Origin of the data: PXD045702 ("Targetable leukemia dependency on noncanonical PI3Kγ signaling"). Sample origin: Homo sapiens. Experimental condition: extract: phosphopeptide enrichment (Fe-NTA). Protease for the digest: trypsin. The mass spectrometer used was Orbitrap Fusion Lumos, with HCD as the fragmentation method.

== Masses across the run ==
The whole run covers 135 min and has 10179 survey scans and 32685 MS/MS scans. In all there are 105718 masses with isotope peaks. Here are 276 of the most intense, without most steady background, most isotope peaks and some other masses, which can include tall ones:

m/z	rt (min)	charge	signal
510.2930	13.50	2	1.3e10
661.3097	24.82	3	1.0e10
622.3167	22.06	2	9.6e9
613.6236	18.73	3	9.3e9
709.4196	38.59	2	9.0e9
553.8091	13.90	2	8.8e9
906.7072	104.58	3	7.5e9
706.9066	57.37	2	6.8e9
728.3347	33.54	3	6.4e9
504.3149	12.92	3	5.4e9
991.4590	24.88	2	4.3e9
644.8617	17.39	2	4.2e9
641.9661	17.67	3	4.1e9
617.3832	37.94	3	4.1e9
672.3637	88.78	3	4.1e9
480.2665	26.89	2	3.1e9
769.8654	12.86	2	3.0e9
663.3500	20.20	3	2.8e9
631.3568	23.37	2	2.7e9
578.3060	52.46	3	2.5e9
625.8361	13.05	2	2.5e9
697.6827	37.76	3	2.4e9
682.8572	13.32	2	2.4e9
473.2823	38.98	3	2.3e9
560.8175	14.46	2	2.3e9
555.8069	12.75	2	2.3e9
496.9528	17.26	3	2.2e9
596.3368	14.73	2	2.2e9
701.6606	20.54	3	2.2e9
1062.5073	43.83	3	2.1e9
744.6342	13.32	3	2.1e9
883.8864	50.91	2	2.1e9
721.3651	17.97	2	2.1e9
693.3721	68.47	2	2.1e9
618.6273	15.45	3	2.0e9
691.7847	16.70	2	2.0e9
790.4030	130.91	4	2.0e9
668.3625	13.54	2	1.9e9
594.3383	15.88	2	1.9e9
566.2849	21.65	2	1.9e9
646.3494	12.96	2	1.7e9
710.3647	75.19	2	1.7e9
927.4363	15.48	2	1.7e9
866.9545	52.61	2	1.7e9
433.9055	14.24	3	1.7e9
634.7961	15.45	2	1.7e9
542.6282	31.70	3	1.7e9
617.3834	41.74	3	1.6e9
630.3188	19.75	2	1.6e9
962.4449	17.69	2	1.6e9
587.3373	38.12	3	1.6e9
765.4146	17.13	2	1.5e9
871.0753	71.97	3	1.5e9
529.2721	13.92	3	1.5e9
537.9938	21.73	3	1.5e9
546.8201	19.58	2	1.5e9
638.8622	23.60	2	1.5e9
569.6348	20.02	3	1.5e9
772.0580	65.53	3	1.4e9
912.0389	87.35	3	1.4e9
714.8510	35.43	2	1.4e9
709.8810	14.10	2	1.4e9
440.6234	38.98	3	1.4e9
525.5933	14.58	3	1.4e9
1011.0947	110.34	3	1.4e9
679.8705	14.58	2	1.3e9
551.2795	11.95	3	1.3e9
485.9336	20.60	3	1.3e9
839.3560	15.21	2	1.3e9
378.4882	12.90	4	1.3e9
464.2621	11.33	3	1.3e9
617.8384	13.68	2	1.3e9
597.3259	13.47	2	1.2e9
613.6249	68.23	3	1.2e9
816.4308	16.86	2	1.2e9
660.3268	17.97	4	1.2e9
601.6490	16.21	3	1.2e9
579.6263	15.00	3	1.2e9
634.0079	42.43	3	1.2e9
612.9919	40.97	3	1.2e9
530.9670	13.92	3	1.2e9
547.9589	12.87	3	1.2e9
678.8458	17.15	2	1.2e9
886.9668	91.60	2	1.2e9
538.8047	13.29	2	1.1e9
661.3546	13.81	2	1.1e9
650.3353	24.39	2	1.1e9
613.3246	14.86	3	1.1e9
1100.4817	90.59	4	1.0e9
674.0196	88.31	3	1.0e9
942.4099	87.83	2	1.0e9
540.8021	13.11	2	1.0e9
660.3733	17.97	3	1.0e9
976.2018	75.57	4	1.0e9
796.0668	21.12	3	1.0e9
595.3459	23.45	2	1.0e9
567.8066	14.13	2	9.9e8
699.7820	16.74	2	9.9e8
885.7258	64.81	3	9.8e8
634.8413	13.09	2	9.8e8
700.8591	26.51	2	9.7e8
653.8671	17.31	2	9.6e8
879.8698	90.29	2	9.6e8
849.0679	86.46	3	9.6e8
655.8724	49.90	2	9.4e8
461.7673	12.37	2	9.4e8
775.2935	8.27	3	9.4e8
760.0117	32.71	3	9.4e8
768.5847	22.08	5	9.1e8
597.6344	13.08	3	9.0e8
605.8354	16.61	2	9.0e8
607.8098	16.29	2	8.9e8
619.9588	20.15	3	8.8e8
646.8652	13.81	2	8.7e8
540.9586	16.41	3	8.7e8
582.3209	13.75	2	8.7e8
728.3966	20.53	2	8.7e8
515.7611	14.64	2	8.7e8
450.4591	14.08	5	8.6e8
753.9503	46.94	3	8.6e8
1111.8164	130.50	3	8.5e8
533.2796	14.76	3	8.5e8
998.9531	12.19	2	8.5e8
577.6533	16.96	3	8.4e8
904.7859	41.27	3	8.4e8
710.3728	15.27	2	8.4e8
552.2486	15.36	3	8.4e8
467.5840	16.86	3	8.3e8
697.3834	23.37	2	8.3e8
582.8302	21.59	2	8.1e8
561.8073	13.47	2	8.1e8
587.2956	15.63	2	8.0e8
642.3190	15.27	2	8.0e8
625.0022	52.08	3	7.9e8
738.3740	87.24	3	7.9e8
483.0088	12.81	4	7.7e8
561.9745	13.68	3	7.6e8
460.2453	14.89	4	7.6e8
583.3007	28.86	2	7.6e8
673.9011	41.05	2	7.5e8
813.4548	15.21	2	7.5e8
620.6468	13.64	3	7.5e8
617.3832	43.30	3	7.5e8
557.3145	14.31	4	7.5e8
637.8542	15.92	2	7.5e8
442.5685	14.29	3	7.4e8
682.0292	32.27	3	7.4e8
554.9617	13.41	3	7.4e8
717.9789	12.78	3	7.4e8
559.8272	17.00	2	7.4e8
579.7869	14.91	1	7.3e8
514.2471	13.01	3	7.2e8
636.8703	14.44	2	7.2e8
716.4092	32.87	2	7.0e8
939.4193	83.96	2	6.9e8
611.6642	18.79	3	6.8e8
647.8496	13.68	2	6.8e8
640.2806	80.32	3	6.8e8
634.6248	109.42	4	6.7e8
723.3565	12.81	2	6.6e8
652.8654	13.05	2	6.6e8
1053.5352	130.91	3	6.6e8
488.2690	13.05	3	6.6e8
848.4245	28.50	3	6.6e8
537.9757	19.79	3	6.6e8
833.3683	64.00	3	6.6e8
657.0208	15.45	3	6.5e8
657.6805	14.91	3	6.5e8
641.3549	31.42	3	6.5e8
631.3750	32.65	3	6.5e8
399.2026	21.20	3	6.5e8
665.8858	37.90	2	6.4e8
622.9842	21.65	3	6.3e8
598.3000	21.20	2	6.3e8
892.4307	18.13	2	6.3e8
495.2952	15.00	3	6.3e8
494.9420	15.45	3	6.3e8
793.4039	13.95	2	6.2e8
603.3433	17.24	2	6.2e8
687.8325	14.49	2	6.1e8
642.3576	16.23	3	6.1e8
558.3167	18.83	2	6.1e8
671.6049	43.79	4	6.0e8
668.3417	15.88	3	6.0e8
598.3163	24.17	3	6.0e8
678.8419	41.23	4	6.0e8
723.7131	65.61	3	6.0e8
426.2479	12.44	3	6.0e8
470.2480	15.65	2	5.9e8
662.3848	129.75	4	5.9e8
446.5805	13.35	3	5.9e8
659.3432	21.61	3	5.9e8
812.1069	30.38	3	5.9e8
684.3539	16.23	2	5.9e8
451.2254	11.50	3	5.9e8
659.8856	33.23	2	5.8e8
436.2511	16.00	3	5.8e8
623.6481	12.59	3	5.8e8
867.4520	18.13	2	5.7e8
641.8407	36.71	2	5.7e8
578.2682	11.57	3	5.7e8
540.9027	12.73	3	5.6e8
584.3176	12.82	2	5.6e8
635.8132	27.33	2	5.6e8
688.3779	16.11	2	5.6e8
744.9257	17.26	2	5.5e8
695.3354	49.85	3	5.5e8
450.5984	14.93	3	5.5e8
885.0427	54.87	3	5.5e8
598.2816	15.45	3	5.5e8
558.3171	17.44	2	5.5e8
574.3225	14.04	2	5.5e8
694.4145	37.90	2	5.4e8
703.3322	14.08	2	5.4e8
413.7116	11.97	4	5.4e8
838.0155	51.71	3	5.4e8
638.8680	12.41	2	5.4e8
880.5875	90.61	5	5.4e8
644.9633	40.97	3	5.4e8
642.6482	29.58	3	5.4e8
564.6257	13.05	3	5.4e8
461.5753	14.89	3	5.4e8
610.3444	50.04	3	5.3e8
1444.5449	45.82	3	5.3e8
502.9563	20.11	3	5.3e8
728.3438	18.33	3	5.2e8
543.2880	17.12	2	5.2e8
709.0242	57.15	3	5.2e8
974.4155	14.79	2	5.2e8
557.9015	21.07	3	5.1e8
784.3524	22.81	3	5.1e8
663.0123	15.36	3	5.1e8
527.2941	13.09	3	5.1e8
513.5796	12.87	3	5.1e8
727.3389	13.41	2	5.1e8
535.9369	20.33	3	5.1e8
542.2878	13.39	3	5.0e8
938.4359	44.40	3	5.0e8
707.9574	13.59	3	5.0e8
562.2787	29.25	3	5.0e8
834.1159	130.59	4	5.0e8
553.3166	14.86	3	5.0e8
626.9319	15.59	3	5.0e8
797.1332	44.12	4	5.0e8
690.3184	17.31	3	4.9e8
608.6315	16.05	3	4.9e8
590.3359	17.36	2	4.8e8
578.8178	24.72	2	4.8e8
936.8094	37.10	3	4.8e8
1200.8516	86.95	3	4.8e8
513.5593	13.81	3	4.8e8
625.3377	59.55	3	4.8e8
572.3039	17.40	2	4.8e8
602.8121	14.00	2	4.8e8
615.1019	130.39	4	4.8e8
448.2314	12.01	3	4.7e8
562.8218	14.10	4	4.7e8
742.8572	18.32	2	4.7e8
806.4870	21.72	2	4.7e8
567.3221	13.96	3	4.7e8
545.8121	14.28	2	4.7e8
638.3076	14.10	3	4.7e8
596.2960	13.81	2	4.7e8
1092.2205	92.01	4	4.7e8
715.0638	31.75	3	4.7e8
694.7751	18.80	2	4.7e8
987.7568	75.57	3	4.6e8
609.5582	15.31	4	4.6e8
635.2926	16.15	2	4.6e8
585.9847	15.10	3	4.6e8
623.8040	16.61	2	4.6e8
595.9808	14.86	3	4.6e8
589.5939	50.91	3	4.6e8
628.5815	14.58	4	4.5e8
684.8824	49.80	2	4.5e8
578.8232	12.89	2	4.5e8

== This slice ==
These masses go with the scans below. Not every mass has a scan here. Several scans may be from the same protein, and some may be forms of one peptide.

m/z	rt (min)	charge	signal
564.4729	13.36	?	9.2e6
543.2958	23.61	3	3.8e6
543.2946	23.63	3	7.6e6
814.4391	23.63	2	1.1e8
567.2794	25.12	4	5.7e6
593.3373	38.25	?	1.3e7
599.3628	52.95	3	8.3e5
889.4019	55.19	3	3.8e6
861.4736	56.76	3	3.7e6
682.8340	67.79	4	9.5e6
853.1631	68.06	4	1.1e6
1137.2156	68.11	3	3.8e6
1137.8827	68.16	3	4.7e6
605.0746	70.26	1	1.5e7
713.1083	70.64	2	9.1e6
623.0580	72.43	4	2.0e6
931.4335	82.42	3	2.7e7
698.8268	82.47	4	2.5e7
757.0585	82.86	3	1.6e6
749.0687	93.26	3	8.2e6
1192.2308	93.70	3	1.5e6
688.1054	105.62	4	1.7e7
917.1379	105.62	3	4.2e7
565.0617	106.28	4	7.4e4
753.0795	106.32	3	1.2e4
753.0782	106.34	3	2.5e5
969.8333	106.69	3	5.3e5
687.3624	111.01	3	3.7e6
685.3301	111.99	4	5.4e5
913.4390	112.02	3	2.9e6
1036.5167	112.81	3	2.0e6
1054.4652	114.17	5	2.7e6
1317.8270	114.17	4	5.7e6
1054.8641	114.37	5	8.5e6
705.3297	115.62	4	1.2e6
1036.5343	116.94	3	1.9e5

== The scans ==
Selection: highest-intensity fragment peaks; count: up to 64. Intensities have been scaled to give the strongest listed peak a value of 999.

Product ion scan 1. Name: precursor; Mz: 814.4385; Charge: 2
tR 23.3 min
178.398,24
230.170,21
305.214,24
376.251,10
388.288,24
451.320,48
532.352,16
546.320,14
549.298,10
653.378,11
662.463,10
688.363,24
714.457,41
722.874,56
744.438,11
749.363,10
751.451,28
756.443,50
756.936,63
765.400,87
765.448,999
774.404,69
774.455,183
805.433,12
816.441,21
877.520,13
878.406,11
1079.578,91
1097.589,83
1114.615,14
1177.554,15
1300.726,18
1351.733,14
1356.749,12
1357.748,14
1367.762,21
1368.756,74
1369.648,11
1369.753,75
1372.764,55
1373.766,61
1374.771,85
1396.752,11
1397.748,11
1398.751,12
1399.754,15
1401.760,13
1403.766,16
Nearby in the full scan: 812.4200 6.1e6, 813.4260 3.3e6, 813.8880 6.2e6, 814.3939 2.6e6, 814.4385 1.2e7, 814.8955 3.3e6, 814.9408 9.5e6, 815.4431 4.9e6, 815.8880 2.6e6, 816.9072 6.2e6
Fragment assignments: 765.448 prec-H3PO4 2+, 1079.578 b7-H3PO4, 451.320 y1, 714.457 b4-H3PO4, 305.214 whole tag, 816.441 y4, 532.352 b2, 1177.554 b7, 877.520 b5-H3PO4, 805.433 prec-H2O 2+, 653.378 y3, 376.251 b1
Best candidate: (+304.21)-ARLS(+79.97)YSDK(+304.21), probability 0.99
Protein: Protein kinase C delta type (PRKCD, Q05655)

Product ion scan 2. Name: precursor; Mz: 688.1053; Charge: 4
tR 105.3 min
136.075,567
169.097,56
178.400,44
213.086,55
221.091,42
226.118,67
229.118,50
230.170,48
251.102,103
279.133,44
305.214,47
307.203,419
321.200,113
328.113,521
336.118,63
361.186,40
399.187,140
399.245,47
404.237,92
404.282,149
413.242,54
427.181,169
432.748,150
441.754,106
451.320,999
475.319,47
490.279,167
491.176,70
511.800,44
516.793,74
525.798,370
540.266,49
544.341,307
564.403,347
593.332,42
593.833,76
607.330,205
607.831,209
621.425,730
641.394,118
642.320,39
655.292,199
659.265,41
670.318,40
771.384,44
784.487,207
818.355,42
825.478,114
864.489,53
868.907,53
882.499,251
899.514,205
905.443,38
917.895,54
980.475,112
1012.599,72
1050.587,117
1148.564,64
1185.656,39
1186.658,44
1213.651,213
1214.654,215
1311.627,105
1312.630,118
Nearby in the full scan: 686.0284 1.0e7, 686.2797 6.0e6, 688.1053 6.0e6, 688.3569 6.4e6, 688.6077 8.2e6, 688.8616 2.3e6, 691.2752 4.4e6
Fragment assignments: 451.320 y1, 621.425 y3, 136.075 imm. Y, 328.113 int PDD, 564.403 y2, 544.341 b3-H3PO4, 882.499 b7-H3PO4, 1214.654 b10-H3PO4 isotope, 1213.651 b10-H3PO4, 784.487 y4, 899.514 y5, 655.292 int PDDVLD, 427.181 int PDDV, 404.282 b1, 641.394 b4-H3PO4, 1312.630 b10 isotope, 1050.587 b9-H3PO4, 825.478 b6-H3PO4, 980.475 b7, 1311.627 b10, 1012.599 y6, 491.176 int YPDD, 226.118 int GPA, 1148.564 b9, 336.118 int DYG, 169.097 int PA, 213.086 int PD, 229.118 int LD, 540.266 int PDDVL, 475.319 b2, 305.214 whole tag, 221.091 int YG, 659.265 int PAYPDD, 642.320 b3, 905.443 b6-H2O
Best candidate: (+304.21)-VAS(+79.97)PPSGPAYPDDVLDYGLK(+304.21), probability 0.99
Protein: Nuclear factor of activated T-cells, cytoplasmic 2 (NFATC2, Q13469)

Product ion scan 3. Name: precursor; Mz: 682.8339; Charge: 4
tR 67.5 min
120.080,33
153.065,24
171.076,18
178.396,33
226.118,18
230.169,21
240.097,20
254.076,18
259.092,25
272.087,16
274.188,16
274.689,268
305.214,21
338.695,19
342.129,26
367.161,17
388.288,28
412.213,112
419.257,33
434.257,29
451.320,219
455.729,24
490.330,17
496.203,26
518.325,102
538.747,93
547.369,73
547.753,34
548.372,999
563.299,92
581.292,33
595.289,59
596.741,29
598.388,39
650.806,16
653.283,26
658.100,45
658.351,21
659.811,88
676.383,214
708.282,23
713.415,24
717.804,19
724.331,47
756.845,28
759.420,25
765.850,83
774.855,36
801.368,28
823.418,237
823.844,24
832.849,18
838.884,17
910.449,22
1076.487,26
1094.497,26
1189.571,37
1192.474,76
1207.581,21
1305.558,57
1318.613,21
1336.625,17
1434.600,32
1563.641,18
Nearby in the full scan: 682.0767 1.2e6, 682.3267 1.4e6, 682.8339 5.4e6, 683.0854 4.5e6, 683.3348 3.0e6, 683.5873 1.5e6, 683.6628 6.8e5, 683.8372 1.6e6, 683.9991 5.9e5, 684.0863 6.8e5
Fragment assignments: 548.372 y2, 274.689 y2 2+, 823.418 b4, 451.320 y1, 676.383 b3, 563.299 b2, 1192.474 b7, 1305.558 b8, 1434.600 b9, 434.257 b1, 1094.497 b7-H3PO4, 259.092 int EE, 759.420 b4-CH4SO, 910.449 b5, 305.214 whole tag, 1207.581 b8-H3PO4, 1563.641 b10, 1336.625 b9-H3PO4
Best candidate: (+304.21)-EELM(+15.99)SS(+79.97)DLEETAGSTSIPK(+304.21), probability 0.98
Protein: Nucleolar protein 56 (NOP56, O00567)

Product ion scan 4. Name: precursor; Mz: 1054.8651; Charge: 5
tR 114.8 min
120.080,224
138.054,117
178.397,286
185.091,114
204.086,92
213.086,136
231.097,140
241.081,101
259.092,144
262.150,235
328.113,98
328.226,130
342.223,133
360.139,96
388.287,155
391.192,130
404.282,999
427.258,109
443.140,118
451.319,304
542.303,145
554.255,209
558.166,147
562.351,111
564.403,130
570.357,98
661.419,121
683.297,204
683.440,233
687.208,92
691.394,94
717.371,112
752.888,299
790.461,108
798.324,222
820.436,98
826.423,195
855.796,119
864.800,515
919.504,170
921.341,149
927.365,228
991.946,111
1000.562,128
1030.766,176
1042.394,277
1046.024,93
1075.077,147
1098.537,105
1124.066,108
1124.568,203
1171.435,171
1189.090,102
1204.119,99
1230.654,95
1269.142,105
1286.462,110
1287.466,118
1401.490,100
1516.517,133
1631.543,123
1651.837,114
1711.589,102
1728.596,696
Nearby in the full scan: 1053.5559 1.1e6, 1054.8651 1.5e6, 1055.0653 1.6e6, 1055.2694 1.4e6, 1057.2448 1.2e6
Fragment assignments: 404.282 b1, 1728.596 y14, 864.800 y14 2+, 1042.394 y8, 262.150 y2, 683.440 b4-H3PO4, 927.365 y7, 120.080 imm. F, 798.324 y6, 554.255 y4, 683.297 y5, 1124.568 b14 2+ isotope, 1171.435 y9, 921.341 y15 2+, 558.166 int PDDDD, 1075.077 b14-H3PO4 2+, 259.092 int EE, 231.097 int TE, 213.086 int PD, 1516.517 y12, 391.192 y3, 1000.562 b7-H3PO4, 1631.543 y13, 661.419 int EVK(+304.21), 855.796 y14-H2O 2+, 443.140 int PDDD, 1287.466 y10 isotope, 185.091 int PD-CO, 562.351 int K(+304.21)E, 1286.462 y10, 790.461 int EEVK(+304.21), 1124.066 b14 2+, 1098.537 b7, 241.081 int EE-H2O, 1401.490 y11, 1204.119 b16-H3PO4 2+, 570.357 b3-H3PO4, 328.113 int PDD, 820.436 int K(+304.21)EEE, 360.139 int ETE, 1230.654 b9-H3PO4, 691.394 int K(+304.21)EE, 687.208 int PDDDDE
Best candidate: (+304.21)-VPS(+79.97)ISTETEEEEVK(+304.21)EEETETSDLFLPDDDDEDEDEYESR isolated at M+2, probability 0.95
Protein: RNA-binding protein 27 (RBM27, Q9P2N5)

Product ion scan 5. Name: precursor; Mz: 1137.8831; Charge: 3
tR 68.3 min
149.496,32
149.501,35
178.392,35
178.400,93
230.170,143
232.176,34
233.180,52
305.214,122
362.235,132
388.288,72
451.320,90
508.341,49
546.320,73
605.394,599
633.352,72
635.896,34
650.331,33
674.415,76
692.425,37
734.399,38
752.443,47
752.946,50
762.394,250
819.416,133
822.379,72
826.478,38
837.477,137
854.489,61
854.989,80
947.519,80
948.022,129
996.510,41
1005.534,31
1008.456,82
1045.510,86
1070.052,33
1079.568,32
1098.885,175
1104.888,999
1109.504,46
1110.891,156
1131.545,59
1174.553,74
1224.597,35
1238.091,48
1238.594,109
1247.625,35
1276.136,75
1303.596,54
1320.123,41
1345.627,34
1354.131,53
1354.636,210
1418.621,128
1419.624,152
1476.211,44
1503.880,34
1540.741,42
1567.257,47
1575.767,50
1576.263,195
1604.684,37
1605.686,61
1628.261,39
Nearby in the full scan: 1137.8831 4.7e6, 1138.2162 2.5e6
Fragment assignments: 605.394 y3, 762.394 b5, 1354.636 b20-H3PO4 2+ isotope, 1419.624 b11 isotope, 837.477 y5-H3PO4, 819.416 b6, 362.235 b1, 948.022 y12-H3PO4 2+ isotope, 1418.621 b11, 305.214 whole tag, 1238.594 b18 2+ isotope, 451.320 y1, 1045.510 b8, 947.519 y12-H3PO4 2+, 854.989 y10-H3PO4 2+ isotope, 674.415 y4-H3PO4, 1174.553 b9, 546.320 b3, 633.352 b4, 854.489 y10-H3PO4 2+, 1605.686 b13 isotope, 1131.545 prec-NH3 3+, 1303.596 b10, 1354.131 b20-H3PO4 2+, 752.946 y8-H3PO4 2+ isotope, 508.341 y2, 1238.091 b18 2+, 752.443 y8-H3PO4 2+, 996.510 y12 2+, 734.399 a5, 1604.684 b13, 1503.880 y8-H3PO4
Best candidate: (+304.21)-GPSSEGPEEEDGEGFSFK(+304.21)YS(+79.97)PGK(+304.21) isolated at M+2, probability 0.95
Protein: Matrix-remodeling-associated protein 7 (MXRA7, P84157)

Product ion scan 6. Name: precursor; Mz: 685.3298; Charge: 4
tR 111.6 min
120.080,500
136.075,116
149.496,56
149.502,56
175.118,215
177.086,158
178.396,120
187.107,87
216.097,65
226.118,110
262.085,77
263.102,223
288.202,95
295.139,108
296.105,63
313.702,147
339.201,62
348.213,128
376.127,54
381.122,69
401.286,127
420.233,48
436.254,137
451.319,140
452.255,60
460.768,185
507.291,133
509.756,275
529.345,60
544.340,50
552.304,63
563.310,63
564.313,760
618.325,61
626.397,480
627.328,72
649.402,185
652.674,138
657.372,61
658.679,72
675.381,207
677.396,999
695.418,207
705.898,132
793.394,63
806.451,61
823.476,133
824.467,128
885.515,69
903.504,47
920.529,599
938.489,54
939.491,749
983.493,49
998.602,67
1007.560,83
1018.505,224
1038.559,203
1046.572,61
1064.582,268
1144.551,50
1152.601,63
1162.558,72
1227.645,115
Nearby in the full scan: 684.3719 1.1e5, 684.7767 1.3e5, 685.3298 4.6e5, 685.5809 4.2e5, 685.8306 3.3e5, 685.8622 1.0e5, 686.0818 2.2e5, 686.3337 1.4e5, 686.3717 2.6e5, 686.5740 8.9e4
Fragment assignments: 677.396 b4, 564.313 b3, 939.491 b6, 920.529 y8-H3PO4, 120.080 imm. F, 626.397 y5, 509.756 y8 2+, 1064.582 y10-H3PO4, 1018.505 y8, 263.102 int FD, 175.118 y1, 695.418 y6-H3PO4, 1038.559 b7, 460.768 y8-H3PO4 2+, 649.402 a4, 313.702 y5 2+, 436.254 b1, 823.476 y7-H3PO4, 507.291 b2, 824.467 b5, 348.213 y6-H3PO4 2+, 401.286 y3, 136.075 imm. Y, 1227.645 y11-H3PO4, 226.118 int PQ, 288.202 y2, 1007.560 y9-H3PO4, 262.085 int TC(+57.02), 1162.558 y10, 381.122 int C(+57.02)YG, 216.097 int NT, 1152.601 b8, 793.394 y6, 339.201 int PQL, 806.451 b5-H2O, 529.345 y4, 376.127 int NTC(+57.02), 1144.551 y10-H2O
Best candidate: (+304.21)-MAGIFDVNTC(+57.02)YGSPQS(+79.97)PQLIR, probability 0.99
Protein: Nucleoporin NDC1 (NDC1, Q9BTX1)

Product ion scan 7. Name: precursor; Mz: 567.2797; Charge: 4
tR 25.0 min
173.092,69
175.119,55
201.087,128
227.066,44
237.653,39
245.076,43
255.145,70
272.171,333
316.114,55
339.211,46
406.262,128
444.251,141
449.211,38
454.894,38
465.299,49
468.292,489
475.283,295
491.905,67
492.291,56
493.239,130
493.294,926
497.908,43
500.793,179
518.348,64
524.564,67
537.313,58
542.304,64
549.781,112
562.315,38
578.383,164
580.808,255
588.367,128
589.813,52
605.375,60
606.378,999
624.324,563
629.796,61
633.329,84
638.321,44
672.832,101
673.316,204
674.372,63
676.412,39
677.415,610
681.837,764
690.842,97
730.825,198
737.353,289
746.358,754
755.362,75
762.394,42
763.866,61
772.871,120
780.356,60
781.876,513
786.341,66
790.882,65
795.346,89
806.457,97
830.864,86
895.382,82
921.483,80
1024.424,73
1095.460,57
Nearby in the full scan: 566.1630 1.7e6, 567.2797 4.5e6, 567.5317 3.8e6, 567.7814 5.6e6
Fragment assignments: 606.378 b3, 493.294 b2, 681.837 y12-H3PO4 2+, 746.358 y13-H3PO4 2+, 677.415 b4, 624.324 y11-H3PO4 2+, 781.876 y14-H3PO4 2+, 468.292 y4, 272.171 y2, 475.283 b2-H2O, 580.808 y10-H3PO4 2+, 673.316 y11 2+, 730.825 y12 2+, 500.793 y9-H3PO4 2+, 578.383 a3, 444.251 y8-H3PO4 2+, 493.239 y8 2+, 201.087 int AE, 406.262 b1, 588.367 b3-H2O, 549.781 y9 2+, 806.457 b5, 795.346 y13 2+, 830.864 y14 2+, 921.483 b6, 255.145 y2-NH3, 173.092 int AE-CO, 786.341 y13-H2O 2+, 674.372 y6-H3PO4, 629.796 y10 2+, 537.313 y5-H3PO4, 316.114 int AED, 175.119 y1, 465.299 a2, 227.066 int ED-H2O, 245.076 int ED, 449.211 y11 3+
Best candidate: (+304.21)-TSLAEDSC(+57.02)LGRHS(+79.97)PVPR, probability 0.99
Protein: Nuclear factor of activated T-cells, cytoplasmic 2 (NFATC2, Q13469)

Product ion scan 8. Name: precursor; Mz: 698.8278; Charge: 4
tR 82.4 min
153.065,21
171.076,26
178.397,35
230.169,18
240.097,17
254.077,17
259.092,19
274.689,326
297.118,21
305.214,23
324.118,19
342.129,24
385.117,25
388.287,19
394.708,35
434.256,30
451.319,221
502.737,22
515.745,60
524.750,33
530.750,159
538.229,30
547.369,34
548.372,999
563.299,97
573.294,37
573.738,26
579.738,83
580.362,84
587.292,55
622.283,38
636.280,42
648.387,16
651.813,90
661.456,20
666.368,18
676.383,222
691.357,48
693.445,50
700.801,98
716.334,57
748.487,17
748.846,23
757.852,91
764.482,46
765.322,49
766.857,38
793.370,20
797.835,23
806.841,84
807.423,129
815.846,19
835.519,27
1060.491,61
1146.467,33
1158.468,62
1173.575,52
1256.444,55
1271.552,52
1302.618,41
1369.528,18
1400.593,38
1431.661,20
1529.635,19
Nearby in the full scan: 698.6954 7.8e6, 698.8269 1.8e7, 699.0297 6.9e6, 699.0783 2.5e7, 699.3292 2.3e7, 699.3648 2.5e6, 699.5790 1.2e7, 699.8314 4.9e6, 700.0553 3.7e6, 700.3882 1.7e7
Compared with scan 3, the neutral mass is about 63.98 Da heavier. The peaks in common include scan 3's b1, b2, b3, y1, y2 and y2 2+. Shifted by that mass: scan 3's b7 to 1256.444, b8 to 1369.528.
Fragment assignments: 548.372 y2, 274.689 y2 2+, 676.383 b3, 451.319 y1, 807.423 b4, 563.299 b2, 1158.468 b7-H3PO4, 1256.444 b7, 1271.552 b8-H3PO4, 1400.593 b9-H3PO4, 434.256 b1, 305.214 whole tag, 661.456 y3, 1529.635 b10-H3PO4, 259.092 int EE, 1369.528 b8, 748.487 y4, 648.387 a3
Best candidate: (+304.21)-EELMS(+79.97)S(+79.97)DLEETAGSTSIPK(+304.21), probability 0.99
Protein: Nucleolar protein 56 (NOP56, O00567)

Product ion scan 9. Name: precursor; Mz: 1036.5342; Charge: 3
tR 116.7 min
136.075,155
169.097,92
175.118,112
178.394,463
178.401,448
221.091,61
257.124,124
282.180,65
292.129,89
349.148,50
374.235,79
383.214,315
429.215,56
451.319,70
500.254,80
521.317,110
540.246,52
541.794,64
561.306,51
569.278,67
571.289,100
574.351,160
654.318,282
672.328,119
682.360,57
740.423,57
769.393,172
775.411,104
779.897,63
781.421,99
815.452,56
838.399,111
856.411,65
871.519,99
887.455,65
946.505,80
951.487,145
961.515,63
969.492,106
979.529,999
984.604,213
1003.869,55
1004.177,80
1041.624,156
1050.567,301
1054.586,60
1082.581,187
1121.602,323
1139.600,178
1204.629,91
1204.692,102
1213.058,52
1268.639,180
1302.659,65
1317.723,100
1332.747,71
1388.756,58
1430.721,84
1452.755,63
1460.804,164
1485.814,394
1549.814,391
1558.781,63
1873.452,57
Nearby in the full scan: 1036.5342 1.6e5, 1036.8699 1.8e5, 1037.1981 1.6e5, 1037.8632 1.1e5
Fragment assignments: 979.529 y9, 1485.814 y15-CH4SO, 1549.814 y15, 1121.602 y11, 383.214 y3, 1050.567 y10, 654.318 b3-H2O, 984.604 b7-H3PO4, 1082.581 b7, 1268.639 y12, 1139.600 b8, 1460.804 b11-H3PO4, 574.351 b3-H3PO4, 1041.624 b8-H3PO4, 136.075 imm. Y, 951.487 b6-H2O, 257.124 int QQ, 672.328 b3, 175.118 y1, 838.399 b5-H2O, 969.492 b6, 775.411 y15 2+, 1204.692 b9-H3PO4, 571.289 int PALM(+15.99)AA, 1317.723 y13-CH4SO, 871.519 b6-H3PO4, 169.097 int PA, 292.129 int YQ, 1430.721 b10, 500.254 int PALM(+15.99)A, 1332.747 b10-H3PO4, 569.278 y5, 282.180 int PAL, 1302.659 b9, 856.411 b5, 1558.781 b11, 1452.755 y14, 961.515 y9-H2O, 221.091 int GY, 1054.586 a7, 1388.756 y14-CH4SO, 682.360 y6, 429.215 int PALM(+15.99), 1003.869 prec-H3PO4 3+, 561.306 y11 2+, 349.148 int GYQ
Best candidate: (+304.21)-S(+79.97)LSPSLLGYQQPALM(+15.99)AAPLSLADAHR, probability 0.95 / (+304.21)-SLS(+79.97)PSLLGYQQPALM(+15.99)AAPLSLADAHR, probability 0.05
The site of the modification is ambiguous.
Protein: Nuclear factor of activated T-cells, cytoplasmic 2 (NFATC2, Q13469)

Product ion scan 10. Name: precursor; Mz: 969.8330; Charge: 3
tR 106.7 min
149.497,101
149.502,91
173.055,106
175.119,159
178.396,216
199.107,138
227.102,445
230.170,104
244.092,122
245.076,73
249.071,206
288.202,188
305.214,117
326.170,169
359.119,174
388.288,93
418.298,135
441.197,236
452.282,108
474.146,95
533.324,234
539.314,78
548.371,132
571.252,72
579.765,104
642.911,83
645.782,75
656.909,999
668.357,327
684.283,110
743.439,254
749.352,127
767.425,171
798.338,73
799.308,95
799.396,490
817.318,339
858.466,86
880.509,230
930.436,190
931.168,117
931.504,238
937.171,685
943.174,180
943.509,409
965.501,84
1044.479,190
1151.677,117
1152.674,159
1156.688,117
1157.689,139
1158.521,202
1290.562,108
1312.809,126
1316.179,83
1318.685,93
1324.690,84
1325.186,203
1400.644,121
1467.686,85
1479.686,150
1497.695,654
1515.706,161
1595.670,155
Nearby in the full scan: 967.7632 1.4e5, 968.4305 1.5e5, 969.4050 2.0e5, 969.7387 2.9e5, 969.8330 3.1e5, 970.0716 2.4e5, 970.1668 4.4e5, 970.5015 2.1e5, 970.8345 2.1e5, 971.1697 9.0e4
Fragment assignments: 656.909 b6 2+, 937.171 prec-H3PO4 3+, 1497.695 y13-H3PO4, 743.439 y6, 533.324 b2, 880.509 b5, 288.202 y2, 767.425 b4, 175.119 y1, 1595.670 y13, 418.298 b1, 749.352 y13-H3PO4 2+, 1312.809 b6, 1400.644 y12-H3PO4, 305.214 whole tag, 858.466 y7, 965.501 y14-H3PO4 2+, 798.338 y13 2+
Best candidate: (+304.21)-LDSFIK(+304.21)PPEC(+57.02)SS(+79.97)DVNLELR, probability 0.50 / (+304.21)-LDSFIK(+304.21)PPEC(+57.02)S(+79.97)SDVNLELR, probability 0.50
The site of the modification is ambiguous.
Protein: Guided entry of tail-anchored proteins factor CAMLG (CAMLG, P49069)

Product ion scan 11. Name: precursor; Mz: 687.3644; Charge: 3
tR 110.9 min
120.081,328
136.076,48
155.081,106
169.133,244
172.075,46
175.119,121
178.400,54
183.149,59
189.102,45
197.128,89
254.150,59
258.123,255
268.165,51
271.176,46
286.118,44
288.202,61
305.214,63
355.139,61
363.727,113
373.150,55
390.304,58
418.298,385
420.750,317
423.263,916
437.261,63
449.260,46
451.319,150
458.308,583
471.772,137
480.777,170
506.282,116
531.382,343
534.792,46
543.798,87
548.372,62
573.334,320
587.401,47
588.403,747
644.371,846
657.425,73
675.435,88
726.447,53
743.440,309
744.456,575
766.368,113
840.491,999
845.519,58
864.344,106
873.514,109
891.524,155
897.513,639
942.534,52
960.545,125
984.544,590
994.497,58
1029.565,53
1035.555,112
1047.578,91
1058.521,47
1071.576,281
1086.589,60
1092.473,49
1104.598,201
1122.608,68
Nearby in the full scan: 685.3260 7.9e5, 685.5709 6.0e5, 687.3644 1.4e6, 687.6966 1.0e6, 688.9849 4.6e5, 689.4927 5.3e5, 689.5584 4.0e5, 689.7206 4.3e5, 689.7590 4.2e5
Fragment assignments: 840.491 y8, 644.371 y6, 588.403 b3, 897.513 y9, 984.544 y10, 458.308 y4, 744.456 b5-H3PO4, 418.298 b1, 531.382 b2, 120.081 imm. F, 573.334 y5, 420.750 y8 2+, 743.440 y7, 1071.576 y11, 169.133 int PV-CO, 891.524 b6-H3PO4, 175.119 y1, 155.081 int GP, 197.128 int PV, 675.435 b4, 657.425 b4-H2O, 1122.608 b9-H3PO4, 305.214 whole tag, 288.202 y2, 254.150 int GPV, 390.304 a1, 268.165 int PVA, 1058.521 b7-H2O, 271.176 y2-NH3, 449.260 y9 2+
Best candidate: (+304.21)-LLGSS(+79.97)FSSGPVADGIIR, probability 0.95
Protein: Protein sprouty homolog 2 (SPRY2, O43597)

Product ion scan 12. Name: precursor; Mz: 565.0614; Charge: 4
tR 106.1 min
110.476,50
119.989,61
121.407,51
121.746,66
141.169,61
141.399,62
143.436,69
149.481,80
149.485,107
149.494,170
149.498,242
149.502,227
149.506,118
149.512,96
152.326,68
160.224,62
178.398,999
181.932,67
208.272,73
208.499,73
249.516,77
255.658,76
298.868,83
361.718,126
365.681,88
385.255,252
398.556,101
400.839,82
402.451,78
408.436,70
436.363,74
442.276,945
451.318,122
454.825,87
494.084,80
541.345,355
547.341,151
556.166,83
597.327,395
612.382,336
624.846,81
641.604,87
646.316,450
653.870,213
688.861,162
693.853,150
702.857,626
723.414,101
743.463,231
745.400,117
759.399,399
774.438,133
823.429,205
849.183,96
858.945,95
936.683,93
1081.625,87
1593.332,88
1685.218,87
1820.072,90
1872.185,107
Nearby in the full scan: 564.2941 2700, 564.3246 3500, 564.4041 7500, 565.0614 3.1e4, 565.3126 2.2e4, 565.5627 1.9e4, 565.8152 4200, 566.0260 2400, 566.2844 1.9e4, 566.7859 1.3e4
Fragment assignments: 442.276 y4, 702.857 b9 2+, 646.316 b8 2+, 759.399 b10 2+, 597.327 b8-H3PO4 2+, 541.345 y5, 612.382 y6, 385.255 y3, 743.463 b4-H3PO4, 653.870 b9-H3PO4 2+, 823.429 b11 2+, 547.341 b2, 693.853 b9-H2O 2+, 774.438 b11-H3PO4 2+, 723.414 y7-NH3, 858.945 b12 2+
Best candidate: (+304.21)-IEIT(+79.97)PSHELIQAVGPLR, probability 0.90 / (+304.21)-IEITPS(+79.97)HELIQAVGPLR, probability 0.10
The site of the modification is ambiguous.
Protein: Nuclear factor of activated T-cells, cytoplasmic 2 (NFATC2, Q13469)

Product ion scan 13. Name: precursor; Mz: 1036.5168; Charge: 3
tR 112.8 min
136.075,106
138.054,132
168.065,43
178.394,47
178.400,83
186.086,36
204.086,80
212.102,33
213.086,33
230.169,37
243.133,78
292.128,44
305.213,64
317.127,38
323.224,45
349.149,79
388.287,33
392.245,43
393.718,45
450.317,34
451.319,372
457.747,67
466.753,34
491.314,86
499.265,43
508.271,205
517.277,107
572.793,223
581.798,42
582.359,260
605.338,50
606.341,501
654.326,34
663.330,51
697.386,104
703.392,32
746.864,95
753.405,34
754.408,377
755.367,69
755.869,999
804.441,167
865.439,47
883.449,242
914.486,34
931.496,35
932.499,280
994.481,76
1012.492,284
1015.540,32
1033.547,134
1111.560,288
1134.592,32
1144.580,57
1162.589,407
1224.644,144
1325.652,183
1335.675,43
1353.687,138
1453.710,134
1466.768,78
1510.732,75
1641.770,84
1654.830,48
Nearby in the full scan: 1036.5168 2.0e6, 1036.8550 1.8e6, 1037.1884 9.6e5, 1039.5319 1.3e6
Fragment assignments: 606.341 b3, 1162.589 b8, 754.408 y4, 451.319 y1, 1111.560 y7, 1012.492 y6, 932.499 b6, 582.359 y2, 883.449 y5, 1325.652 b9, 804.441 b5, 1224.644 y8, 1353.687 y9, 1453.710 b10, 1033.547 b7, 136.075 imm. Y, 697.386 y3, 491.314 b2, 1641.770 b12, 349.149 int YQG, 1466.768 y10, 243.133 int IE, 994.481 y6-H2O, 1510.732 b11, 305.213 whole tag, 1144.580 b8-H2O, 1654.830 y12, 865.439 y5-H2O, 292.128 int YQ, 1335.675 y9-H2O, 392.245 b1, 317.127 int QGM, 186.086 int QG, 914.486 b6-H2O, 213.086 int DP, 703.392 b4, 1015.540 b7-H2O, 1134.592 a8
Best candidate: (+304.21)-SVDPTQTEYQGMIEIVEEGDMK(+304.21), probability 0.99
Protein: Cold shock domain-containing protein E1 (CSDE1, O75534)

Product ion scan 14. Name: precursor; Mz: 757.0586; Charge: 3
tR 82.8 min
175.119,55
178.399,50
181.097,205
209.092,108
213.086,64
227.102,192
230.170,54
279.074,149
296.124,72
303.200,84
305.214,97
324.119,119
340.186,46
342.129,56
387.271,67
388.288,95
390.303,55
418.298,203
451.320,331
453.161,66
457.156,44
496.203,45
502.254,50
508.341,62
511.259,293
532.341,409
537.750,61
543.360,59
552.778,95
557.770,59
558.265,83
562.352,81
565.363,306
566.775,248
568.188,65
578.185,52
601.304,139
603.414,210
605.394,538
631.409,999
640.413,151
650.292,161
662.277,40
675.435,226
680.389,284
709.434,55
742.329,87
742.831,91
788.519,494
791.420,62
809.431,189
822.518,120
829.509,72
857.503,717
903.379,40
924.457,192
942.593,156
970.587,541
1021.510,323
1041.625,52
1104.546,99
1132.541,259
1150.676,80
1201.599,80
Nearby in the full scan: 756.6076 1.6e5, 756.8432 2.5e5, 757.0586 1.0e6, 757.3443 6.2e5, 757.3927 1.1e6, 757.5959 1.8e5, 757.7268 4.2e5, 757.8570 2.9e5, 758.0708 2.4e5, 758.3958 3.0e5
Fragment assignments: 631.409 b3, 857.503 b5, 970.587 b6, 532.341 b2, 451.320 y1, 1021.510 y6, 565.363 y2, 511.259 y6 2+, 680.389 y3, 603.414 a3, 418.298 b1, 924.457 y5, 227.102 int PE, 809.431 y4, 650.292 y8 2+, 942.593 a6, 279.074 int PT(+79.97), 601.304 y8-H3PO4 2+, 324.119 int PDE-H2O, 209.092 int PE-H2O, 1104.546 y7-H3PO4, 305.214 whole tag, 552.778 y7-H3PO4 2+, 1201.599 y8-H3PO4, 1150.676 b8-H3PO4, 829.509 a5, 213.086 int PD, 791.420 y4-H2O, 342.129 int PDE, 390.303 a1, 502.254 y6-H2O 2+, 340.186 int PEL, 457.156 int PDED
Best candidate: (+304.21)-INVPELPT(+79.97)PDEDNK(+304.21), probability 0.99
Protein: Centromere/kinetochore protein zw10 homolog (ZW10, O43264)

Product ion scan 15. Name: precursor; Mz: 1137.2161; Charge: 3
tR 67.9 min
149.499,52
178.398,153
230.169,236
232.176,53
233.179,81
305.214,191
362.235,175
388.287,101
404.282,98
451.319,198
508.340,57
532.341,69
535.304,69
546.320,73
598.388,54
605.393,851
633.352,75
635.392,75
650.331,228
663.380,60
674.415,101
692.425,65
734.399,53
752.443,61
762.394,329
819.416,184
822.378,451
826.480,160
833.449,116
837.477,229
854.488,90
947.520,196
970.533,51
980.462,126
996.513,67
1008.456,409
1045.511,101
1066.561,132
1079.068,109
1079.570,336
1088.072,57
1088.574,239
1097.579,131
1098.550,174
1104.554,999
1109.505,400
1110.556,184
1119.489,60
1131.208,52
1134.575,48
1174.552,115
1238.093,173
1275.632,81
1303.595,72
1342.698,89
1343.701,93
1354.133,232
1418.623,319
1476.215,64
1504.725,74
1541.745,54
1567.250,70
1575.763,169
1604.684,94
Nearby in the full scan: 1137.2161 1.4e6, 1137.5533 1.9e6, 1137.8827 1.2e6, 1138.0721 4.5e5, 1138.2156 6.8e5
Fragment assignments: 1104.554 prec-H3PO4 3+, 605.393 y3, 762.394 b5, 1418.623 b11, 1354.133 b20-H3PO4 2+, 837.477 y5-H3PO4, 451.319 y1, 947.520 y12-H3PO4 2+, 305.214 whole tag, 819.416 b6, 362.235 b1, 1238.093 b18 2+, 1174.552 b9, 1045.511 b8, 674.415 y4-H3PO4, 1604.684 b13, 854.488 y10-H3PO4 2+, 1275.632 y18-H3PO4 2+, 633.352 b4, 635.392 y6-H3PO4 2+, 546.320 b3, 1303.595 b10, 996.513 y12 2+, 752.443 y8-H3PO4 2+, 508.340 y2, 734.399 a5, 1131.208 prec-H2O 3+
Best candidate: (+304.21)-GPSSEGPEEEDGEGFSFK(+304.21)YS(+79.97)PGK(+304.21), probability 0.98
Protein: Matrix-remodeling-associated protein 7 (MXRA7, P84157)

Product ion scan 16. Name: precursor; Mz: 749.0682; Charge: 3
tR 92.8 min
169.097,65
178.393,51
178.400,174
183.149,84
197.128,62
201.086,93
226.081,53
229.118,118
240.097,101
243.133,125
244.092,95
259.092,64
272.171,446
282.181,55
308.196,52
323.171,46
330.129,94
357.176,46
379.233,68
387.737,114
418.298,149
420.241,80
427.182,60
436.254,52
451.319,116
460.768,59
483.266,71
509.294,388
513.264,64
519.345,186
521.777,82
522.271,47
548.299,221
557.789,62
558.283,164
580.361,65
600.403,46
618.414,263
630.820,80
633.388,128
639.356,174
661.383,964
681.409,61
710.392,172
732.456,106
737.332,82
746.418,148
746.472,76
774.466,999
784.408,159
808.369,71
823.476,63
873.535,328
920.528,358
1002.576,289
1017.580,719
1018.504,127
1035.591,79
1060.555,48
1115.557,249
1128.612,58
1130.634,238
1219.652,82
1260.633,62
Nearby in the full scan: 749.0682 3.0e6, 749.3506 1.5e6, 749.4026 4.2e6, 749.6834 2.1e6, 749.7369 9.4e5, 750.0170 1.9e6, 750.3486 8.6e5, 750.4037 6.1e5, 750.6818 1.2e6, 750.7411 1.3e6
Fragment assignments: 774.466 b5, 661.383 b4, 1017.580 y11-H3PO4, 272.171 y2, 509.294 y11-H3PO4 2+, 920.528 y10-H3PO4, 873.535 b6, 1002.576 b7, 1115.557 y11, 1130.634 b8, 548.299 b3, 639.356 y7-H3PO4, 710.392 y8-H3PO4, 558.283 y11 2+, 633.388 a4, 1018.504 y10, 229.118 int VE, 737.332 y7, 420.241 b1, 746.472 a5, 808.369 y8, 483.266 y5-H3PO4, 379.233 int PPLA, 823.476 y9-H3PO4, 460.768 y10-H3PO4 2+, 282.181 int PLA, 436.254 int QPPL, 308.196 int PPL, 357.176 int VEQ, 323.171 int QPP
Best candidate: (+304.21)-DAGLLVEQPPLAGVAAS(+79.97)PR, probability 0.99
Protein: Nuclear factor of activated T-cells, cytoplasmic 2 (NFATC2, Q13469)

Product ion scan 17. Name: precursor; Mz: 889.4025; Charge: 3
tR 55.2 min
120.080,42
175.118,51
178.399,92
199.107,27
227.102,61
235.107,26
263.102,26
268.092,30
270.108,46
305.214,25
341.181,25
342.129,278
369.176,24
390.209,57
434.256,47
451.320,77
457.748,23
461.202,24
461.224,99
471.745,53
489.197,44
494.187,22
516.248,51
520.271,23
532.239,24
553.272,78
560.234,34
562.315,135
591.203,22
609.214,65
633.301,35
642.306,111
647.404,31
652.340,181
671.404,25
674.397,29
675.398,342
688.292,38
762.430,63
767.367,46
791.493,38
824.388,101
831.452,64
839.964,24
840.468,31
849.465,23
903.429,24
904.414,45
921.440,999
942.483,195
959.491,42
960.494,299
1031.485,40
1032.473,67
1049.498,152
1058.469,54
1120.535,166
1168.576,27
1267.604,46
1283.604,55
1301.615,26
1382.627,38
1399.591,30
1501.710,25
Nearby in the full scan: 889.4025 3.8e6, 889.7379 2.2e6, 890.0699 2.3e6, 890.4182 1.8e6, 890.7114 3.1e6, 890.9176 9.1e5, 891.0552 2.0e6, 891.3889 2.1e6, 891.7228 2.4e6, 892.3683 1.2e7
Fragment assignments: 921.440 y8, 675.398 b3, 960.494 b6-H3PO4, 342.129 int PED, 652.340 y5, 1120.535 y10, 1049.498 y9, 562.315 b2, 824.388 y7, 461.224 y8 2+, 553.272 y4, 1032.473 y9-NH3, 831.452 b5-H3PO4, 762.430 b4, 227.102 int EP, 390.209 y3, 1058.469 b6, 175.118 y1, 516.248 y9-H2O 2+, 434.256 b1, 767.367 y6, 270.108 int PGD, 1267.604 y11, 904.414 y8-NH3, 489.197 int PEDF, 120.080 imm. F, 1031.485 y9-H2O, 688.292 int PEDFAQ, 1382.627 y12, 560.234 int PEDFA, 647.404 a3, 1399.591 b9, 199.107 int EP-CO, 1301.615 b9-H3PO4, 235.107 int DF-CO, 263.102 int DF, 305.214 whole tag, 532.239 int PGDVY, 369.176 int PGDV, 903.429 y8-H2O
Best candidate: (+304.21)-EQISS(+79.97)EPEDFAQPGDVYSQR, probability 0.95
Protein: Zinc finger protein 407 (ZNF407, Q9C0G0)

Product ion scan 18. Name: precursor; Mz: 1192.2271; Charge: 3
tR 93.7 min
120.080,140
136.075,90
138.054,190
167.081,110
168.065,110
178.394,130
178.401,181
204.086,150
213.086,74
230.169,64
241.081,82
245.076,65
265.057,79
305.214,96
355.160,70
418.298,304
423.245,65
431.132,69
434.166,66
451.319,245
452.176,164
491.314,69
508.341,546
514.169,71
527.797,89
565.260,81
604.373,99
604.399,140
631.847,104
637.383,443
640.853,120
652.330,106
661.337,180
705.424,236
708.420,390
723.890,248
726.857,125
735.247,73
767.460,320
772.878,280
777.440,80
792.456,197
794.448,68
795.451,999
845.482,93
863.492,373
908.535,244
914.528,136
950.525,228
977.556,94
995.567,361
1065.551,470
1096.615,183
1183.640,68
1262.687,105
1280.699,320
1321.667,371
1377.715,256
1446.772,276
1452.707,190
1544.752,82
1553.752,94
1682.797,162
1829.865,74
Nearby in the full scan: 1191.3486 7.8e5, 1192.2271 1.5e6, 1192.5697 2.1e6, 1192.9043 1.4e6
Fragment assignments: 795.451 y5, 508.341 y2, 1065.551 b7, 637.383 y3, 708.420 y4, 863.492 b5, 1321.667 b9, 995.567 y7, 1280.699 y10, 418.298 b1, 772.878 y12 2+, 1446.772 y12-H3PO4, 723.890 y12-H3PO4 2+, 451.319 y1, 908.535 y6, 705.424 b3, 950.525 b6, 792.456 b4, 1452.707 b10, 1096.615 y8, 1682.797 b12, 120.080 imm. F, 640.853 y10 2+, 1262.687 y10-H2O, 631.847 y10-H2O 2+, 604.373 b2, 305.214 whole tag, 1553.752 b11, 977.556 y7-H2O, 845.482 b5-H2O, 1544.752 y12, 777.440 y5-H2O, 265.057 int PS(+79.97), 1829.865 b13, 491.314 y2-NH3, 1183.640 y9
Best candidate: (+304.21)-LWTSASDQQMTEFSNPS(+79.97)PSTSISAEGK(+304.21), probability 0.90
Protein: Nucleoporin NDC1 (NDC1, Q9BTX1)

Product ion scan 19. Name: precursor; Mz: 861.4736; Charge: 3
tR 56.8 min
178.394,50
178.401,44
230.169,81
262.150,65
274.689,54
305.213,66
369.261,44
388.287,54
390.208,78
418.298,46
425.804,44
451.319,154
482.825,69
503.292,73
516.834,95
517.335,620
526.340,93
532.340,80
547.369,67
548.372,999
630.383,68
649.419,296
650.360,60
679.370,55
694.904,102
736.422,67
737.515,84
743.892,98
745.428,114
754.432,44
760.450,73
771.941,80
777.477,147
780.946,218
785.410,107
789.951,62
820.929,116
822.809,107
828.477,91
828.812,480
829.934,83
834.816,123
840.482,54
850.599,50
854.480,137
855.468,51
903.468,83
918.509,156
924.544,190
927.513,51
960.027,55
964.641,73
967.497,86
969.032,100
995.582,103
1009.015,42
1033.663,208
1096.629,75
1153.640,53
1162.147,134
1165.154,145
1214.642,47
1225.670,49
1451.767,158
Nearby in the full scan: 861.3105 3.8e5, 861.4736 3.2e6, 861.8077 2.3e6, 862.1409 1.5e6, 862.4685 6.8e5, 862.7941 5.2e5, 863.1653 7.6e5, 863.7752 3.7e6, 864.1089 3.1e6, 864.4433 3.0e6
Fragment assignments: 548.372 y2, 517.335 b4-H3PO4 2+, 828.812 prec-H3PO4 3+, 649.419 y3, 780.946 b9-H3PO4 2+, 1033.663 b4-H3PO4, 924.544 y5, 1451.767 y10, 918.509 b11-H3PO4 2+, 451.319 y1, 777.477 y4, 854.480 b10-H3PO4 2+, 820.929 b9-H2O 2+, 745.428 b8-H3PO4 2+, 785.410 b8-H2O 2+, 995.582 y6, 694.904 b7-H3PO4 2+, 969.032 b12-H3PO4 2+, 743.892 b7 2+, 967.497 b11 2+, 737.515 b1, 829.934 b9 2+, 903.468 b10 2+, 1096.629 y7, 760.450 y4-NH3, 964.641 b3, 482.825 b3 2+, 630.383 b6-H3PO4 2+, 305.213 whole tag, 679.370 b6 2+, 274.689 y2 2+, 855.468 prec-H2O 3+, 850.599 b2, 1225.670 y8, 369.261 b1 2+, 425.804 b2 2+, 1009.015 b12-H2O 2+
Best candidate: (+304.21)-K(+304.21)LNS(+79.97)PEETAFQTPK(+304.21), probability 0.99
Protein: Nucleoporin NDC1 (NDC1, Q9BTX1)

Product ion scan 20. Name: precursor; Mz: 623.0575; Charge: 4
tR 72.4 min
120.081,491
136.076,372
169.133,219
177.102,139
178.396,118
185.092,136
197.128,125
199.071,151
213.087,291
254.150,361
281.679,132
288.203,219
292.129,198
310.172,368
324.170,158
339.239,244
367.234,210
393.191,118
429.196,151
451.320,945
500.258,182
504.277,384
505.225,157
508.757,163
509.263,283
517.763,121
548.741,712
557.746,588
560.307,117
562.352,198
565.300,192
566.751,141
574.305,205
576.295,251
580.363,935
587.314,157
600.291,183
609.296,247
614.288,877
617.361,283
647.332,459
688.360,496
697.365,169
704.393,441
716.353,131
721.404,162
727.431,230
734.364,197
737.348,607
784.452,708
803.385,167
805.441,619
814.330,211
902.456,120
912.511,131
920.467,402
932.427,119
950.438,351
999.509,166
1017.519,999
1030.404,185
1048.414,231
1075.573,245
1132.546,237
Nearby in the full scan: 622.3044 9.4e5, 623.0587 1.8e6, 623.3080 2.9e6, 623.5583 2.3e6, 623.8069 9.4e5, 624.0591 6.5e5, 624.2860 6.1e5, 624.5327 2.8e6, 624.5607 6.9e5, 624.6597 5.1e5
Fragment assignments: 451.320 y1, 580.363 y2, 784.452 y4, 120.081 imm. F, 647.332 b4-H3PO4, 136.076 imm. Y, 254.150 int PVG, 950.438 b7-H3PO4, 576.295 b3-H3PO4, 1075.573 y6, 1048.414 b7, 727.431 y3, 814.330 b5-H2O, 367.234 int PVGI, 562.352 y2-H2O, 734.364 b5-H3PO4, 1030.404 b7-H2O, 721.404 y10 2+, 281.679 y2-H2O 2+, 912.511 y5
Best candidate: (+304.21)-SDS(+79.97)ASSEPVGIYQGFEK(+304.21), probability 0.80 / (+304.21)-S(+79.97)DSASSEPVGIYQGFEK(+304.21), probability 0.20
The site of the modification is ambiguous.
Protein: Protein kinase C delta type (PRKCD, Q05655)

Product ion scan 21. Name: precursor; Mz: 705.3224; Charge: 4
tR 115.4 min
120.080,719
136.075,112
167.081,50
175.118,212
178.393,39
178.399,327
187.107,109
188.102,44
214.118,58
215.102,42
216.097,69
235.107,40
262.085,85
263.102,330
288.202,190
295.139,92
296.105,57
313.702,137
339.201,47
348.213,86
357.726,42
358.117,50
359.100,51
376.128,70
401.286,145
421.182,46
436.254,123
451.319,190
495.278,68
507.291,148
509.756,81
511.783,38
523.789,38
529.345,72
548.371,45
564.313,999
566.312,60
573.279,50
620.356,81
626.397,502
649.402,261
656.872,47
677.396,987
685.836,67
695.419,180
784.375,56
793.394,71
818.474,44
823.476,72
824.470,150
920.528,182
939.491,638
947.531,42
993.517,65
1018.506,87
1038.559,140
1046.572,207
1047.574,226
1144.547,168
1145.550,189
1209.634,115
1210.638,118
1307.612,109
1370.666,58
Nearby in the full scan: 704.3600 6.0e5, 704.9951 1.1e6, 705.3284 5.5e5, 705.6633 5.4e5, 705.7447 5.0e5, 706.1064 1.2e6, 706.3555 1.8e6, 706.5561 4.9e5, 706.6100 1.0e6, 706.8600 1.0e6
Compared with scan 6, the neutral mass is about 79.97 Da heavier. The peaks in common include that scan's y2, y3, y4, y5, y5 2+, y6, y8 and y8 2+.
Fragment assignments: 564.313 b3, 677.396 b4, 120.080 imm. F, 939.491 b6, 626.397 y5, 263.102 int FD, 649.402 a4, 175.118 y1, 288.202 y2, 1145.550 y10-H3PO4 isotope, 920.528 y8-H3PO4, 695.419 y6-H3PO4, 1144.547 y10-H3PO4, 824.470 b5, 507.291 b2, 401.286 y3, 1038.559 b7, 313.702 y5 2+, 436.254 b1, 136.075 imm. Y, 1307.612 y11-H3PO4, 187.107 int DV-CO, 1018.506 y8, 348.213 y6-H3PO4 2+, 262.085 int TC(+57.02), 509.756 y8 2+, 529.345 y4, 823.476 y7-H3PO4, 793.394 y6, 376.128 int NTC(+57.02), 216.097 int NT, 214.118 int VN, 358.117 int NTC(+57.02)-H2O, 339.201 int PQL, 188.102 int NT-CO, 215.102 int DV, 235.107 int FD-CO
Best candidate: (+304.21)-MAGIFDVNTC(+57.02)YGS(+79.97)PQS(+79.97)PQLIR, probability 0.99
Protein: Nucleoporin NDC1 (NDC1, Q9BTX1)

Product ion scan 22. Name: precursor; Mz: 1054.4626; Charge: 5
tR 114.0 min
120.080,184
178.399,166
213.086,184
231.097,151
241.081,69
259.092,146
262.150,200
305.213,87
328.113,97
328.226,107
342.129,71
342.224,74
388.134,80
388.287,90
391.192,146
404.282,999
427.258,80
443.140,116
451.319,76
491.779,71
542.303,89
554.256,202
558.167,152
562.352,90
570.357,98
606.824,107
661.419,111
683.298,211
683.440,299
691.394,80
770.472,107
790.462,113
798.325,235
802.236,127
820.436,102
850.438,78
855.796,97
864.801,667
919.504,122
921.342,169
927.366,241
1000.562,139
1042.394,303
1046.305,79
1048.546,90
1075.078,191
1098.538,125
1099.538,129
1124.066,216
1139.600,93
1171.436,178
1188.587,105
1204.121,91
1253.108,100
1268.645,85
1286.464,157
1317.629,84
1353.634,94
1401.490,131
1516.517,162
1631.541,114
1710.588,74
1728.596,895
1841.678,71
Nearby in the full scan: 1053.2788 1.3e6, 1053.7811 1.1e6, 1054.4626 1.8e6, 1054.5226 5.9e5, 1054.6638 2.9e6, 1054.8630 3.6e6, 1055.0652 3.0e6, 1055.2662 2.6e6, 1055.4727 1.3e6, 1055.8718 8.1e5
Fragment assignments: 404.282 b1, 1728.596 y14, 864.801 y14 2+, 1042.394 y8, 683.440 b4-H3PO4, 927.366 y7, 798.325 y6, 1124.066 b14 2+, 683.298 y5, 554.256 y4, 262.150 y2, 1075.078 b14-H3PO4 2+, 120.080 imm. F, 213.086 int PD, 1171.436 y9, 921.342 y15 2+, 1516.517 y12, 1286.464 y10, 558.167 int PDDDD, 231.097 int TE, 259.092 int EE, 391.192 y3, 1000.562 b7-H3PO4, 1401.490 y11, 1099.538 b7 isotope, 1098.538 b7, 443.140 int PDDD, 1631.541 y13, 790.462 int EEVK(+304.21), 661.419 int EVK(+304.21), 770.472 b5-H3PO4, 1188.587 b15 2+, 820.436 int K(+304.21)EEE, 1253.108 b16 2+, 570.357 b3-H3PO4, 328.113 int PDD, 855.796 y14-H2O 2+, 1139.600 b15-H3PO4 2+, 1204.121 b16-H3PO4 2+, 562.352 int K(+304.21)E, 305.213 whole tag, 1268.645 b17-H3PO4 2+, 1317.629 b17 2+, 388.134 int EEE, 691.394 int K(+304.21)EE, 850.438 b5-H2O, 1710.588 y14-H2O, 1841.678 y15, 241.081 int EE-H2O
Best candidate: (+304.21)-VPS(+79.97)ISTETEEEEVK(+304.21)EEETETSDLFLPDDDDEDEDEYESR, probability 0.99
Protein: RNA-binding protein 27 (RBM27, Q9P2N5)

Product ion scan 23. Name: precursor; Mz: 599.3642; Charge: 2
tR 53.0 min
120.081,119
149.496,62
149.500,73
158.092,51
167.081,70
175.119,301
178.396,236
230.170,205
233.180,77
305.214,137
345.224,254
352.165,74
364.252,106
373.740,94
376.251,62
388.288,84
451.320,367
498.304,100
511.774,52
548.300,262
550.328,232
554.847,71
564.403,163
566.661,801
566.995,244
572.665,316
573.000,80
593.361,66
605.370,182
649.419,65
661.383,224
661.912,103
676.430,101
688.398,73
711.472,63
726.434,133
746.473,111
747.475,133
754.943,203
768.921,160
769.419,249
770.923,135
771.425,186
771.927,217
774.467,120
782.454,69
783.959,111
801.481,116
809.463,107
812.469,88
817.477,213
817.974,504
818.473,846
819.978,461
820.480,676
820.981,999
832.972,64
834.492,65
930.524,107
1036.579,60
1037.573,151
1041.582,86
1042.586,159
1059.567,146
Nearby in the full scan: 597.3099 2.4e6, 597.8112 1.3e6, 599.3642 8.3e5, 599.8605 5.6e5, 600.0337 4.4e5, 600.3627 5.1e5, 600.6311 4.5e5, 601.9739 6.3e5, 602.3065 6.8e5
Fragment assignments: none
Best candidate: not identified
Seems to contain ions of: (+304.21)-K(+304.21)EELTLEGIR (3+, m/z 599.36): 175.119 y1, 345.224 y3, 688.398 y6, 801.481 y7, 930.524 y8, 1059.567 y9

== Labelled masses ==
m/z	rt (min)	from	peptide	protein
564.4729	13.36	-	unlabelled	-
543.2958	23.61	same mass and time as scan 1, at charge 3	(+304.21)-ARLS(+79.97)YSDK(+304.21)	PRKCD
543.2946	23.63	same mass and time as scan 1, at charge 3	(+304.21)-ARLS(+79.97)YSDK(+304.21)	PRKCD
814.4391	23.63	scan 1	(+304.21)-ARLS(+79.97)YSDK(+304.21)	PRKCD
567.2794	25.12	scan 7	(+304.21)-TSLAEDSC(+57.02)LGRHS(+79.97)PVPR	NFATC2
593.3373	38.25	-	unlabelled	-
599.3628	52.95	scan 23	unlabelled	-
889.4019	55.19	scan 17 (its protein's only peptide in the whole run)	(+304.21)-EQISS(+79.97)EPEDFAQPGDVYSQR	ZNF407 (rests on one peptide)
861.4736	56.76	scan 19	(+304.21)-K(+304.21)LNS(+79.97)PEETAFQTPK(+304.21)	NDC1
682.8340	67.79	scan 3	(+304.21)-EELM(+15.99)SS(+79.97)DLEETAGSTSIPK(+304.21)	NOP56
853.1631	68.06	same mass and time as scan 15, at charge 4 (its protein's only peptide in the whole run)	(+304.21)-GPSSEGPEEEDGEGFSFK(+304.21)YS(+79.97)PGK(+304.21)	MXRA7 (rests on one peptide)
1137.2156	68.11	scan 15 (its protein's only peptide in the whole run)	(+304.21)-GPSSEGPEEEDGEGFSFK(+304.21)YS(+79.97)PGK(+304.21)	MXRA7 (rests on one peptide)
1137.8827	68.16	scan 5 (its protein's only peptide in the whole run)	(+304.21)-GPSSEGPEEEDGEGFSFK(+304.21)YS(+79.97)PGK(+304.21) isolated at M+2	MXRA7 (rests on one peptide)
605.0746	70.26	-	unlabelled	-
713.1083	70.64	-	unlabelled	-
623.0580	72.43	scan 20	(+304.21)-SDS(+79.97)ASSEPVGIYQGFEK(+304.21) (site uncertain)	PRKCD
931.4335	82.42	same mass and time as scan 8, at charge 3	(+304.21)-EELMS(+79.97)S(+79.97)DLEETAGSTSIPK(+304.21)	NOP56
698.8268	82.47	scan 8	(+304.21)-EELMS(+79.97)S(+79.97)DLEETAGSTSIPK(+304.21)	NOP56
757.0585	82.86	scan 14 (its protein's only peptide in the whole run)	(+304.21)-INVPELPT(+79.97)PDEDNK(+304.21)	ZW10 (rests on one peptide)
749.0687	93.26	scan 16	(+304.21)-DAGLLVEQPPLAGVAAS(+79.97)PR	NFATC2
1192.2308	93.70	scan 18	(+304.21)-LWTSASDQQMTEFSNPS(+79.97)PSTSISAEGK(+304.21)	NDC1
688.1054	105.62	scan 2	(+304.21)-VAS(+79.97)PPSGPAYPDDVLDYGLK(+304.21)	NFATC2
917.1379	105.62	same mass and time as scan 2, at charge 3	(+304.21)-VAS(+79.97)PPSGPAYPDDVLDYGLK(+304.21)	NFATC2
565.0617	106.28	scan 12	(+304.21)-IEIT(+79.97)PSHELIQAVGPLR (site uncertain)	NFATC2
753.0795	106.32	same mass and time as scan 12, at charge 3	(+304.21)-IEIT(+79.97)PSHELIQAVGPLR (site uncertain)	NFATC2
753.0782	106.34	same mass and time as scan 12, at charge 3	(+304.21)-IEIT(+79.97)PSHELIQAVGPLR (site uncertain)	NFATC2
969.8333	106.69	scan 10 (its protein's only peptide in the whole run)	(+304.21)-LDSFIK(+304.21)PPEC(+57.02)SS(+79.97)DVNLELR (site uncertain)	CAMLG (rests on one peptide)
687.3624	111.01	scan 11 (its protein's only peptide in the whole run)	(+304.21)-LLGSS(+79.97)FSSGPVADGIIR	SPRY2 (rests on one peptide)
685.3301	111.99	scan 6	(+304.21)-MAGIFDVNTC(+57.02)YGSPQS(+79.97)PQLIR	NDC1
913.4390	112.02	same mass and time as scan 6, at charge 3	(+304.21)-MAGIFDVNTC(+57.02)YGSPQS(+79.97)PQLIR	NDC1
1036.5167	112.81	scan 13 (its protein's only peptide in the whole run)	(+304.21)-SVDPTQTEYQGMIEIVEEGDMK(+304.21)	CSDE1 (rests on one peptide)
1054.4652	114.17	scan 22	(+304.21)-VPS(+79.97)ISTETEEEEVK(+304.21)EEETETSDLFLPDDDDEDEDEYESR	RBM27
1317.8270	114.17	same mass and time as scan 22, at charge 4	(+304.21)-VPS(+79.97)ISTETEEEEVK(+304.21)EEETETSDLFLPDDDDEDEDEYESR	RBM27
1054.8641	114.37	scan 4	(+304.21)-VPS(+79.97)ISTETEEEEVK(+304.21)EEETETSDLFLPDDDDEDEDEYESR isolated at M+2	RBM27
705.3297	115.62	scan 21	(+304.21)-MAGIFDVNTC(+57.02)YGS(+79.97)PQS(+79.97)PQLIR	NDC1
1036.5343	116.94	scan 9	(+304.21)-S(+79.97)LSPSLLGYQQPALM(+15.99)AAPLSLADAHR (site uncertain)	NFATC2

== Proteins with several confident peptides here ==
- Scans 1 and 20: 2 peptides of Protein kinase C delta type (PRKCD, Q05655). These scans cover residues 302-318 and 642-649 of its 676 residues.
- Scans 2, 7, 9, 12 and 16: 5 peptides of Nuclear factor of activated T-cells, cytoplasmic 2 (NFATC2, Q13469). These scans cover residues 51-70, 113-129, 132-150, 224-240 and 757-782 of its 925 residues.
- Scans 6, 18, 19 and 21: 3 peptides of Nucleoporin NDC1 (NDC1, Q9BTX1). These scans cover residues 403-416, 459-479 and 484-510 of its 674 residues.